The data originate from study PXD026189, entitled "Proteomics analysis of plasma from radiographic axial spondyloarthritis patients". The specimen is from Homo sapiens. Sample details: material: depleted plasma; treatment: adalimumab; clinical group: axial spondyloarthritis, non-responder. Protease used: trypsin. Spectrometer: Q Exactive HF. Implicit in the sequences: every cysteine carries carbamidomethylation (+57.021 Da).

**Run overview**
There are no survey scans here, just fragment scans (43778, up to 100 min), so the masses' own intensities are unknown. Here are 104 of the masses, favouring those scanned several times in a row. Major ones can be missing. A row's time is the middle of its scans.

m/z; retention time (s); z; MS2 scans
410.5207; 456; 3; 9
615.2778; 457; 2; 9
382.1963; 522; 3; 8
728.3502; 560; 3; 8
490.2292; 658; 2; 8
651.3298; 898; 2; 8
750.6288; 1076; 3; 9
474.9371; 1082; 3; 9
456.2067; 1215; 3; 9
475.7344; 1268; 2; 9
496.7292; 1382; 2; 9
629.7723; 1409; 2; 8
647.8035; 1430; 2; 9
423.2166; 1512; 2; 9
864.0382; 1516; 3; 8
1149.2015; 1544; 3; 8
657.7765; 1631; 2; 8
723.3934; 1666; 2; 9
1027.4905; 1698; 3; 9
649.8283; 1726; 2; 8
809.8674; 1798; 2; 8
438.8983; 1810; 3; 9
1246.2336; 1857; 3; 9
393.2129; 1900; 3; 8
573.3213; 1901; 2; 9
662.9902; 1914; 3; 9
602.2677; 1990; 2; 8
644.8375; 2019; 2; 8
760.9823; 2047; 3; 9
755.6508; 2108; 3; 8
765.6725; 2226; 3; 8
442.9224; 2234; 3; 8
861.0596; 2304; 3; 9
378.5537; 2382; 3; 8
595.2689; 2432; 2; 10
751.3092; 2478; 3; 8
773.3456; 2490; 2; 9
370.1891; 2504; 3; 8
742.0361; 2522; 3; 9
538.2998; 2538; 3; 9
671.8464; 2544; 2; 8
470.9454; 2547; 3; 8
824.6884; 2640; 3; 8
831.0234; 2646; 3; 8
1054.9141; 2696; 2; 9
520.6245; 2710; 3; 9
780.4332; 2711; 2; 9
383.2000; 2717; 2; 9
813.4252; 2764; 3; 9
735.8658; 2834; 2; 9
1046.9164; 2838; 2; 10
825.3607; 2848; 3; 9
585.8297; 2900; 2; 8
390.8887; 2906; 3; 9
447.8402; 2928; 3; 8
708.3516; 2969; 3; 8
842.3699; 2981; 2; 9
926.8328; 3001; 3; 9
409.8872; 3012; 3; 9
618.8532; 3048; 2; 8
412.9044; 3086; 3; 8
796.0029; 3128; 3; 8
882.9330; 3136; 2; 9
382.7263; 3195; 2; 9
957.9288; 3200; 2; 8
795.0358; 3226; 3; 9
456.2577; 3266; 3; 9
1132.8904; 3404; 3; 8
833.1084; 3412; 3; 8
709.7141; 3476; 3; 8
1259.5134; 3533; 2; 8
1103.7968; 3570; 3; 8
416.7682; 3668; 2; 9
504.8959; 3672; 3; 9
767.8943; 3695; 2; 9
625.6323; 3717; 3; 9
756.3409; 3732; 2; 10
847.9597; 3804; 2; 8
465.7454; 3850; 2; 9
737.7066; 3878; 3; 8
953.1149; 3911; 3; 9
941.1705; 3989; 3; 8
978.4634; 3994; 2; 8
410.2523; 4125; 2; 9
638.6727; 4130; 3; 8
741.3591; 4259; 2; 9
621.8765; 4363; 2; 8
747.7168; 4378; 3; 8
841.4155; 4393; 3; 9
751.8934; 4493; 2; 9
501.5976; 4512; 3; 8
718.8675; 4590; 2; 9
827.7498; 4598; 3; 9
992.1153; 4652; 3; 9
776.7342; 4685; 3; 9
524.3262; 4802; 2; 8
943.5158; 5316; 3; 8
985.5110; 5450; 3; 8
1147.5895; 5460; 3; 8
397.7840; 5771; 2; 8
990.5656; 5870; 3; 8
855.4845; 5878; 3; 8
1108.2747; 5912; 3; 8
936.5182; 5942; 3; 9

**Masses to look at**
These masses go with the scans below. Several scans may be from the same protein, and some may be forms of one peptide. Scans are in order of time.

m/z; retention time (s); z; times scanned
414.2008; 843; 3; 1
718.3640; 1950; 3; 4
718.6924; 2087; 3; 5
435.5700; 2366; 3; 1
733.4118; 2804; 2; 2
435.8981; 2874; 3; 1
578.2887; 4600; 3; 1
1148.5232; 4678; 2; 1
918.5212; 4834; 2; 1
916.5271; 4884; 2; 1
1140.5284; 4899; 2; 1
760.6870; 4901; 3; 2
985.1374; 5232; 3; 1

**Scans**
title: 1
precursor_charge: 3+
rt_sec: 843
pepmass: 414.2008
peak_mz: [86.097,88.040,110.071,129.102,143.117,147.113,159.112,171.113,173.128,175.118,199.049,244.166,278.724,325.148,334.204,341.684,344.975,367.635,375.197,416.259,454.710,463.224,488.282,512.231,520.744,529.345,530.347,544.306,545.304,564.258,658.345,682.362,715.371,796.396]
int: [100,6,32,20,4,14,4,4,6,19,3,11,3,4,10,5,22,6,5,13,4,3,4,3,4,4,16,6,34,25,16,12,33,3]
Best hit: LSN(+0.98)ENHGIAQ(+0.98)R, highly likely; else LSNEN(+0.98)HGIAQ(+0.98)R, less likely
The doubt is over which residue is modified.
Source protein: Inter-alpha-trypsin inhibitor heavy chain H2 (ITIH2, P19823)
Fragment matches (first sequence):
175.118 y1+
375.197 y3+
488.282 y4+
545.304 y5+
682.362 y6+
341.684 y6++
796.396 y7+
463.224 y8++
520.744 y9++
564.258 y10++
454.710 y8-NH3++
512.231 y9-NH3++
173.128 a2+
143.117 internal GI-CO
171.113 internal GI
86.097 Imm-L/I
110.071 Imm-H

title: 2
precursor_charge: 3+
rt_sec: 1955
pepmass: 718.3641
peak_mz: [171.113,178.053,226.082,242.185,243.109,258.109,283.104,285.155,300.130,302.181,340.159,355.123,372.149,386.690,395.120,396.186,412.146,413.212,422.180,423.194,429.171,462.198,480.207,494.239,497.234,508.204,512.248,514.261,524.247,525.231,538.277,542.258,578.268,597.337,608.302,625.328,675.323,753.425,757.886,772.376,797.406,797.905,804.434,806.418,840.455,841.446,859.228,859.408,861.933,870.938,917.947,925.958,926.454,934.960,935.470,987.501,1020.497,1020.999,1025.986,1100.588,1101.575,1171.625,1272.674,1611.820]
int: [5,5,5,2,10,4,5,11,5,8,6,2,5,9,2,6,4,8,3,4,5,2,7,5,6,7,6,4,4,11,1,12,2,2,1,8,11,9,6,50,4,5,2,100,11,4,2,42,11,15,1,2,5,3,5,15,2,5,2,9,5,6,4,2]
Best hit: LGNQEPGGQTALKSPPGVCSR, almost certain
Source protein: Alpha-2-antiplasmin (SERPINF2, P08697)
Fragment matches:
422.180 y3+
578.268 y5+
675.323 y6+
772.376 y7+
386.690 y7++
859.408 y8+
987.501 y9+
1100.588 y10+
1171.625 y11+
1272.674 y12+
757.886 y15++
1611.820 y16+
806.418 y16++
870.938 y17++
934.960 y18++
1020.497 y20++
171.113 b2+
285.155 b3+
413.212 b4+
542.258 b5+
797.406 y16-H2O++
797.905 y16-NH3++
861.933 y17-H2O++
925.958 y18-H2O++
926.454 y18-NH3++
396.186 b4-NH3+
524.247 b5-H2O+
525.231 b5-NH3+
514.261 a5+
242.185 internal LK
243.109 internal NQ
258.109 internal QE
300.130 internal GNQ
340.159 internal PGGQ
372.149 internal NQE
429.171 internal GNQE
512.248 internal PGGQTA
935.470 y18++ isotope

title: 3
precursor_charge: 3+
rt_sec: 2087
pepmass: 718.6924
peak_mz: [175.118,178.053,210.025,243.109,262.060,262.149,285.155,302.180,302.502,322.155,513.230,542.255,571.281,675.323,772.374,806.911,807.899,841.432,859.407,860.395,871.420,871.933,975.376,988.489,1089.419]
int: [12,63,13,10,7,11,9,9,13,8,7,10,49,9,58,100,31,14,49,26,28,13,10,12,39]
Best hit: LGNQEPGGQ(+0.98)TALKSPPGVCSR, about even
Source protein: Alpha-2-antiplasmin (SERPINF2, P08697), if the peptide is right
Fragment matches:
175.118 y1+
262.149 y2+
675.323 y6+
772.374 y7+
859.407 y8+
806.911 y16++
871.420 y17++
285.155 b3+
542.255 b5+
243.109 internal NQ
513.230 internal PGGQ(+0.98)TA

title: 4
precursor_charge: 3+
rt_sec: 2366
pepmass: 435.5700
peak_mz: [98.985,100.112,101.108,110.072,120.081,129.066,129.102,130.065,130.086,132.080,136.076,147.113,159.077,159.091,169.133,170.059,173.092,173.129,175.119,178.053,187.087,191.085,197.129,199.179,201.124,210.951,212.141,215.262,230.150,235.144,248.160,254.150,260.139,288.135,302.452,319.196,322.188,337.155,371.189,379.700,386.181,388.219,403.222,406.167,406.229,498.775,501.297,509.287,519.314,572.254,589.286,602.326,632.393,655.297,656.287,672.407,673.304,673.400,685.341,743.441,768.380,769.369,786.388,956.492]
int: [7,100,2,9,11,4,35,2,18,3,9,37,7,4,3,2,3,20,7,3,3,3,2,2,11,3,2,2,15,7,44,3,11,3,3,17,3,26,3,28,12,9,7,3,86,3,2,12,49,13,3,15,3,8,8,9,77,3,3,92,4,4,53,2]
Best hit: TWRNDLISATK, almost certain
Source protein: Inter-alpha-trypsin inhibitor heavy chain H2 (ITIH2, P19823)
Fragment matches:
147.113 y1+
248.160 y2+
319.196 y3+
406.229 y4+
519.314 y5+
632.393 y6+
509.287 y9++
602.326 y10++
288.135 b2+
673.304 b5+
337.155 b5++
786.388 b6+
129.102 y1-H2O+
130.086 y1-NH3+
230.150 y2-H2O+
388.219 y4-H2O+
501.297 y5-H2O+
655.297 b5-H2O+
768.380 b6-H2O+
769.369 b6-NH3+
260.139 a2+
159.077 internal SA
173.092 internal AT
173.129 internal IS-CO
201.124 internal IS
386.181 internal RND
572.254 internal WRND
101.108 Imm-K
159.091 Imm-W

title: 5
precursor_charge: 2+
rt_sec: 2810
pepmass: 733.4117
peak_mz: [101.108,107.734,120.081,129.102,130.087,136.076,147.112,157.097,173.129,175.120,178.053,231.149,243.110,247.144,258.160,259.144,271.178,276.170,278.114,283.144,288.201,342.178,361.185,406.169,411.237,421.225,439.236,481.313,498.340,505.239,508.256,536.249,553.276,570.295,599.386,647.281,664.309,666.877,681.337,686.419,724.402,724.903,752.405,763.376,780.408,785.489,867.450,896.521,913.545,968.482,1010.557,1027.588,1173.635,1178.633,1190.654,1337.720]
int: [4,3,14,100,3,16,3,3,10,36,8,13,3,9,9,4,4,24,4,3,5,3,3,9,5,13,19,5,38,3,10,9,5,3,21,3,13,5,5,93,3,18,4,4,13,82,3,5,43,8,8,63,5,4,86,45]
Best hit: KFYNQVSTPLLR, almost certain
Source protein: Inter-alpha-trypsin inhibitor heavy chain H2 (ITIH2, P19823)
Fragment matches:
175.120 y1+
288.201 y2+
498.340 y4+
599.386 y5+
686.419 y6+
785.489 y7+
913.545 y8+
1027.588 y9+
1190.654 y10+
1337.720 y11+
276.170 b2+
439.236 b3+
553.276 b4+
681.337 b5+
780.408 b6+
968.482 b8+
1178.633 b10+
271.178 y2-NH3+
481.313 y4-NH3+
896.521 y8-NH3+
1010.557 y9-NH3+
1173.635 y10-NH3+
258.160 b2-H2O+
259.144 b2-NH3+
421.225 b3-H2O+
536.249 b4-NH3+
664.309 b5-NH3+
763.376 b6-NH3+
101.108 a1+
411.237 a3+
752.405 a6+
724.402 parent-H2O++
724.903 parent-NH3++
243.110 internal NQ
278.114 internal YN
342.178 internal NQV
406.169 internal YNQ
505.239 internal YNQV
120.081 Imm-F
136.076 Imm-Y

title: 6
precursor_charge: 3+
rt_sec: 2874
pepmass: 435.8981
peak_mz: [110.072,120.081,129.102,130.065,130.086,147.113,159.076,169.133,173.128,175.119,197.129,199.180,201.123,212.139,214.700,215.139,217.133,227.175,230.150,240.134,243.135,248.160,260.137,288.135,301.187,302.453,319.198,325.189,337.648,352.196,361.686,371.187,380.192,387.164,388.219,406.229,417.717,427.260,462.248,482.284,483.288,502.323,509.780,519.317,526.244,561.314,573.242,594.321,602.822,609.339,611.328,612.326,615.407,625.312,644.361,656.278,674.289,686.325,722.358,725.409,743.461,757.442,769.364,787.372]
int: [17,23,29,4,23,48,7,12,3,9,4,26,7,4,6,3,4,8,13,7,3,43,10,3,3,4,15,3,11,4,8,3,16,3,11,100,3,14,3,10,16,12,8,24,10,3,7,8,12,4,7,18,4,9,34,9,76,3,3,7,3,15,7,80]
Compared with scan 4, the neutral mass is about 0.98 Da heavier. Shared peaks include scan 4's b2+, y1+, y2+, y3+, y4+ and y5+. Shifted by that mass, divided by the ion's charge: that scan's b5+ to 674.289, b5++ to 337.648, b6+ to 787.372, y9++ to 509.780, y10++ to 602.822.
Best hit: TWRN(+0.98)DLISATK, almost certain
Source protein: Inter-alpha-trypsin inhibitor heavy chain H2 (ITIH2, P19823)
Fragment matches:
147.113 y1+
248.160 y2+
319.198 y3+
406.229 y4+
519.317 y5+
509.780 y9++
602.822 y10++
288.135 b2+
674.289 b5+
337.648 b5++
787.372 b6+
129.102 y1-H2O+
130.086 y1-NH3+
230.150 y2-H2O+
301.187 y3-H2O+
388.219 y4-H2O+
656.278 b5-H2O+
769.364 b6-H2O+
260.137 a2+
159.076 internal SA
173.128 internal IS-CO
199.180 internal LI-CO
201.123 internal IS
227.175 internal LI
387.164 internal RN(+0.98)D
573.242 internal WRN(+0.98)D

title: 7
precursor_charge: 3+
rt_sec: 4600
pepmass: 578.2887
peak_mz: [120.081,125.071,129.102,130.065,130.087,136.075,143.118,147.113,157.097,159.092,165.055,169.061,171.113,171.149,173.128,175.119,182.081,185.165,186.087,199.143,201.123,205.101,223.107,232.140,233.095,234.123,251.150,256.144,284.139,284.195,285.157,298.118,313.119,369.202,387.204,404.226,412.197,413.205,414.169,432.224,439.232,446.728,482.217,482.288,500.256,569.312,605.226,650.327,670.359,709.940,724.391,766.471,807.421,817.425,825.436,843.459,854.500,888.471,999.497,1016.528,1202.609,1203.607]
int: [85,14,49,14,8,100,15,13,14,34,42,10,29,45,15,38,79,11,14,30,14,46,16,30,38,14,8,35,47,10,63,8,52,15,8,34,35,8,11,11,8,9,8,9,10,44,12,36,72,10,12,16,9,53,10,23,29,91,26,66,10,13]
Best hit: LGN(+0.98)FPWQAFTSIHGR via the M+1 peak, highly likely
Source protein: Complement C1r subcomponent-like protein (C1RL, Q9NZP8)
Fragment matches:
175.119 y1+
232.140 y2+
369.202 y3+
482.288 y4+
569.312 y5+
285.157 y5++
670.359 y6+
817.425 y7+
888.471 y8+
1016.528 y9+
1202.609 y10+
650.327 y11++
171.113 b2+
999.497 y9-NH3+
500.256 y9-NH3++
143.118 a2+
173.128 internal SI-CO
201.123 internal SI
251.150 internal IH
256.144 internal PW-CO
284.139 internal PW
412.197 internal PWQ
439.232 internal TSIH
120.081 Imm-F
159.092 Imm-W
1203.607 y10+ isotope

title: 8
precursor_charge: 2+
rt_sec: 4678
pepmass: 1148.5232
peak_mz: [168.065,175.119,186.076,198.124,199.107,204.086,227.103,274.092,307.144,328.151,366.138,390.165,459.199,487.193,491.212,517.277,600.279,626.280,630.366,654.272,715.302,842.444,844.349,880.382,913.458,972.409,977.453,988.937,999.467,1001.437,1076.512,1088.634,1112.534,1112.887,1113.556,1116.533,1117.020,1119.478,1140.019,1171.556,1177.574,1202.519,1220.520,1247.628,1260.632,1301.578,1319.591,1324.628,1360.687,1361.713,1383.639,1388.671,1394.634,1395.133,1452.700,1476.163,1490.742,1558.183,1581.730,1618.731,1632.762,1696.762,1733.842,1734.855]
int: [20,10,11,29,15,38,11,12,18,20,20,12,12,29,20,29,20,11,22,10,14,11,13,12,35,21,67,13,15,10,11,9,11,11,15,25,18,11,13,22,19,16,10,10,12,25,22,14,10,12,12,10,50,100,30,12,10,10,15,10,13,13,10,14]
Best hit: DSFHLDEQFTVPVEM(+15.99)MQAR, about even; else DSFHLDEQFTVPVEMM(+15.99)QAR, about even
The doubt is over which residue is modified.
Source protein: Alpha-2-antiplasmin (SERPINF2, P08697)
Fragment matches (first sequence):
175.119 y1+
977.453 y8+
1076.512 y9+
1177.574 y10+
1324.628 y11+
1452.700 y12+
1581.730 y13+
1696.762 y14+
487.193 b4+
600.279 b5+
715.302 b6+
844.349 b7+
972.409 b8+
1119.478 b9+
1220.520 b10+
1319.591 b11+
913.458 y8-CH4SO+
1260.632 y11-CH4SO+
1632.762 y14-CH4SO+
1202.519 b10-H2O+
1301.578 b11-H2O+
459.199 a4+
1140.019 parent-NH3++

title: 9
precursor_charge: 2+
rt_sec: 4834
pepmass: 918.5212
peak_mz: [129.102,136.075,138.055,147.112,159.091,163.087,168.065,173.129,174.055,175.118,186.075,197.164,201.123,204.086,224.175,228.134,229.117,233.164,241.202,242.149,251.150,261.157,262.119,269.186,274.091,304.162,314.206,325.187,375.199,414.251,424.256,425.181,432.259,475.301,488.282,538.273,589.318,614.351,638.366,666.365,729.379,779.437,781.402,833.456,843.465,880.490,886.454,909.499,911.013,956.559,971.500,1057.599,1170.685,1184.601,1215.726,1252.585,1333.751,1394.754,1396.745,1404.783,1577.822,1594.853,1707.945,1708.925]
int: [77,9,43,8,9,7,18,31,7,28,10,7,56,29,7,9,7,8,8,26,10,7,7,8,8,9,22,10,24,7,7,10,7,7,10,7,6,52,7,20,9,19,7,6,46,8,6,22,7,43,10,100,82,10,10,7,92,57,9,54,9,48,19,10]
Best hit: KLW(+3.99)AYLTINQLLAER, highly likely
Source protein: Inter-alpha-trypsin inhibitor heavy chain H2 (ITIH2, P19823)
Fragment matches:
175.118 y1+
304.162 y2+
375.199 y3+
488.282 y4+
843.465 y7+
956.559 y8+
1057.599 y9+
1170.685 y10+
1333.751 y11+
1404.783 y12+
1594.853 y13+
1707.945 y14+
432.259 b3+
666.365 b5+
779.437 b6+
880.490 b7+
1577.822 y13-NH3+
224.175 b2-H2O+
414.251 b3-H2O+
638.366 a5+
228.134 internal IN
242.149 internal QL
262.119 internal W(+3.99)A
425.181 internal W(+3.99)AY
136.075 Imm-Y
159.091 Imm-W

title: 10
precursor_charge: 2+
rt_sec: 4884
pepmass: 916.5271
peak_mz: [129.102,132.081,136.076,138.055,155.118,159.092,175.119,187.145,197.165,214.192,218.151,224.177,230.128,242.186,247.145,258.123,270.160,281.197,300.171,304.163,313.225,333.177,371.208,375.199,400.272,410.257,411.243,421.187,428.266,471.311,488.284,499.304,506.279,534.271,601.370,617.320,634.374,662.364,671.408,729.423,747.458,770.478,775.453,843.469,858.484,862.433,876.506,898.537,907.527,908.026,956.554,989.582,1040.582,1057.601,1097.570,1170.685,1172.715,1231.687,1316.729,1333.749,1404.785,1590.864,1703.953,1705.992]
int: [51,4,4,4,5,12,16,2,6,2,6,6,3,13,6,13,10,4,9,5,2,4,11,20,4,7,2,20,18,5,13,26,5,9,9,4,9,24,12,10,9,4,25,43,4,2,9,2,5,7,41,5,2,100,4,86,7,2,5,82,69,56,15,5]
Against scan 9, this peptide measures about 3.99 Da lighter. The peaks in common include scan 9's y3+, y4+, y7+, y8+, y9+, y10+, y11+ and y12+. Moved by the same mass: that scan's b3+ to 428.266, b5+ to 662.364, b6+ to 775.453, b7+ to 876.506, y13+ to 1590.864.
Best hit: KLWAYLTINQLLAER, almost certain
Source protein: Inter-alpha-trypsin inhibitor heavy chain H2 (ITIH2, P19823)
Fragment matches:
175.119 y1+
304.163 y2+
375.199 y3+
488.284 y4+
601.370 y5+
729.423 y6+
843.469 y7+
956.554 y8+
1057.601 y9+
1170.685 y10+
1333.749 y11+
1404.785 y12+
1590.864 y13+
1703.953 y14+
242.186 b2+
428.266 b3+
499.304 b4+
662.364 b5+
775.453 b6+
876.506 b7+
989.582 b8+
1231.687 b10+
1040.582 y9-NH3+
1316.729 y11-NH3+
224.177 b2-H2O+
410.257 b3-H2O+
411.243 b3-NH3+
858.484 b7-H2O+
214.192 a2+
400.272 a3+
471.311 a4+
634.374 a5+
747.458 a6+
907.527 parent-H2O++
230.128 internal WA-CO
258.123 internal WA
300.171 internal LW
371.208 internal LWA
421.187 internal WAY
534.271 internal LWAY
136.076 Imm-Y
159.092 Imm-W
908.026 parent-H2O++ isotope

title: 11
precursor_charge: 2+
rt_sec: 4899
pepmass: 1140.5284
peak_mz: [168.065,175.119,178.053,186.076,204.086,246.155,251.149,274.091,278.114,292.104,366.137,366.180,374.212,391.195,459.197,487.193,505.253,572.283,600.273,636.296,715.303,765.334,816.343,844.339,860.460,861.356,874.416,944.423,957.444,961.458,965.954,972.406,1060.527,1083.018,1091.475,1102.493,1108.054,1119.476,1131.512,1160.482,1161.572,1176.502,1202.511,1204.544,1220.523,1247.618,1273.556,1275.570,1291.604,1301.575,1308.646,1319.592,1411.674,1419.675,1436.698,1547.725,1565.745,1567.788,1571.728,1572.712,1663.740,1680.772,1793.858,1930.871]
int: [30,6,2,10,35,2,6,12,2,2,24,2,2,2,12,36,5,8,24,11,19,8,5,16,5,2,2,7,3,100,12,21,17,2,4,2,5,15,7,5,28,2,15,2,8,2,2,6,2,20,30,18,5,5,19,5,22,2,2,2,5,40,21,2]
Best hit: DSFHLDEQFTVPVEMMQAR, almost certain
Source protein: Alpha-2-antiplasmin (SERPINF2, P08697)
Fragment matches:
175.119 y1+
246.155 y2+
374.212 y3+
505.253 y4+
636.296 y5+
765.334 y6+
961.458 y8+
1060.527 y9+
1161.572 y10+
1308.646 y11+
1436.698 y12+
1565.745 y13+
1680.772 y14+
1793.858 y15+
965.954 y16++
1083.018 y18++
487.193 b4+
600.273 b5+
715.303 b6+
844.339 b7+
972.406 b8+
1119.476 b9+
1220.523 b10+
1319.592 b11+
944.423 y8-NH3+
572.283 y10-H2O++
1291.604 y11-NH3+
1419.675 y12-NH3+
1547.725 y13-H2O+
1663.740 y14-NH3+
957.444 y16-NH3++
1202.511 b10-H2O+
1301.575 b11-H2O+
459.197 a4+
1091.475 a9+
1131.512 parent-H2O++
251.149 internal HL

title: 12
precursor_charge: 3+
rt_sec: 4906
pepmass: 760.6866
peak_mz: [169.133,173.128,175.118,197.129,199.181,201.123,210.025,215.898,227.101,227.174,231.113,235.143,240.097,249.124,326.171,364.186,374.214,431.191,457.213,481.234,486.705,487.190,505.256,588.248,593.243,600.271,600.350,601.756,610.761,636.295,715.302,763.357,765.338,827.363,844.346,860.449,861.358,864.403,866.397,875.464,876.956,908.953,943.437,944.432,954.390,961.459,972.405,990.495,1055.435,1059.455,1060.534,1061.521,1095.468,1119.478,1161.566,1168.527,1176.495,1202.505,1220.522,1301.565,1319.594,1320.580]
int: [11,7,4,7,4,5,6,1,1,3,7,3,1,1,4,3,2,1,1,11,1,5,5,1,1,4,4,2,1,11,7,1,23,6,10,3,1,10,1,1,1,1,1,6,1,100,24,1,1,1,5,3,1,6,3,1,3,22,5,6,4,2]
The same neutral mass as scan 11, in a different charge state and at about the same time. Recurring here: scan 11's y1+, y3+, y4+, y5+, y6+, y8+, y9+ and y10+.
Best hit: DSFHLDEQFTVPVEMMQAR, almost certain
Source protein: Alpha-2-antiplasmin (SERPINF2, P08697)
Fragment matches:
175.118 y1+
374.214 y3+
505.256 y4+
636.295 y5+
765.338 y6+
864.403 y7+
961.459 y8+
481.234 y8++
1060.534 y9+
1161.566 y10+
487.190 b4+
600.271 b5+
715.302 b6+
844.346 b7+
972.405 b8+
486.705 b8++
1119.478 b9+
1220.522 b10+
610.761 b10++
1319.594 b11+
943.437 y8-H2O+
944.432 y8-NH3+
954.390 b8-H2O+
1202.505 b10-H2O+
601.756 b10-H2O++
1301.565 b11-H2O+
169.133 internal VP-CO
173.128 internal TV-CO
197.129 internal VP
201.123 internal TV
231.113 internal FT-H2O
249.124 internal FT
326.171 internal PVE
457.213 internal PVEM
588.248 internal PVEMM

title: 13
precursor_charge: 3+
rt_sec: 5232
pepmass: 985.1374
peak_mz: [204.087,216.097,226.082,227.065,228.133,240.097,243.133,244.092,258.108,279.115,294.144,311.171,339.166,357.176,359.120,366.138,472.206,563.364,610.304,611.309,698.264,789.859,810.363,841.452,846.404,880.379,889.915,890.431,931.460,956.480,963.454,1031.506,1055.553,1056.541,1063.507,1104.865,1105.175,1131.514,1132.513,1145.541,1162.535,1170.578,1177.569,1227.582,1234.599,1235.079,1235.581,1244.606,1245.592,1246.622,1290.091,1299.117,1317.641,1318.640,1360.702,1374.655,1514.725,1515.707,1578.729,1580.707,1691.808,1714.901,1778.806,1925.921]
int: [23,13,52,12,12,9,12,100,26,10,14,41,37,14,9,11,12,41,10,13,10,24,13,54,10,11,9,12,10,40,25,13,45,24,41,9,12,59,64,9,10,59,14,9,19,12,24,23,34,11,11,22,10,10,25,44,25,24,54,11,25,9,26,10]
Best hit: ENIQDN(+0.98)ISLFSLGM(+15.99)GFDVDYDFLKR, highly likely; else ENIQ(+0.98)DNISLFSLGM(+15.99)GFDVDYDFLKR, less likely
The doubt is over which residue is modified.
Source protein: Inter-alpha-trypsin inhibitor heavy chain H2 (ITIH2, P19823)
Fragment matches (first sequence):
563.364 y4+
841.452 y6+
956.480 y7+
1055.553 y8+
1170.578 y9+
1317.641 y10+
1374.655 y11+
1578.729 y13+
789.859 y13++
1691.808 y14+
846.404 y14++
889.915 y15++
1925.921 y16+
963.454 y16++
1063.507 y18++
1177.569 y20++
1235.079 y21++
1299.117 y22++
244.092 b2+
357.176 b3+
1514.725 y13-CH4SO+
931.460 y16-CH4SO++
1290.091 y22-H2O++
226.082 b2-H2O+
227.065 b2-NH3+
339.166 b3-H2O+
698.264 b6-NH3+
810.363 b7-H2O+
216.097 a2+
228.133 internal NI
359.120 internal QDN(+0.98)
1235.581 y21++ isotope
1318.640 y10+ isotope

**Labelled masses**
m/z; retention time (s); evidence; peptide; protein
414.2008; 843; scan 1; LSN(+0.98)ENHGIAQ(+0.98)R (site uncertain); ITIH2
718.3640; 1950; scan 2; LGNQEPGGQTALKSPPGVCSR; SERPINF2
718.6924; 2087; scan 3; LGNQEPGGQ(+0.98)TALKSPPGVCSR (only a guess); SERPINF2, if the peptide is right
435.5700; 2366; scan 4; TWRNDLISATK; ITIH2
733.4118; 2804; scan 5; KFYNQVSTPLLR; ITIH2
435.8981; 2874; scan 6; TWRN(+0.98)DLISATK; ITIH2
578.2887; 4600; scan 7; LGN(+0.98)FPWQAFTSIHGR via the M+1 peak; C1RL
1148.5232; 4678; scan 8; DSFHLDEQFTVPVEM(+15.99)MQAR (site uncertain); SERPINF2
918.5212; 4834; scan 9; KLW(+3.99)AYLTINQLLAER; ITIH2
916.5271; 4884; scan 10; KLWAYLTINQLLAER; ITIH2
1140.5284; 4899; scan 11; DSFHLDEQFTVPVEMMQAR; SERPINF2
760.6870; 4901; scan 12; DSFHLDEQFTVPVEMMQAR; SERPINF2
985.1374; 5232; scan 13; ENIQDN(+0.98)ISLFSLGM(+15.99)GFDVDYDFLKR (site uncertain); ITIH2

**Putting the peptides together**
- Scans 1, 4, 5, 6, 9, 10 and 13: 5 peptides of Inter-alpha-trypsin inhibitor heavy chain H2 (ITIH2, P19823). These scans cover residues 357-367, 440-475, 488-499 and 582-596 of its 946 residues.
- Scans 2, 8, 11 and 12: 2 peptides of Alpha-2-antiplasmin (SERPINF2, P08697). These scans cover residues 52-72 and 253-271 of its 491 residues. Scan 3 may belong here too.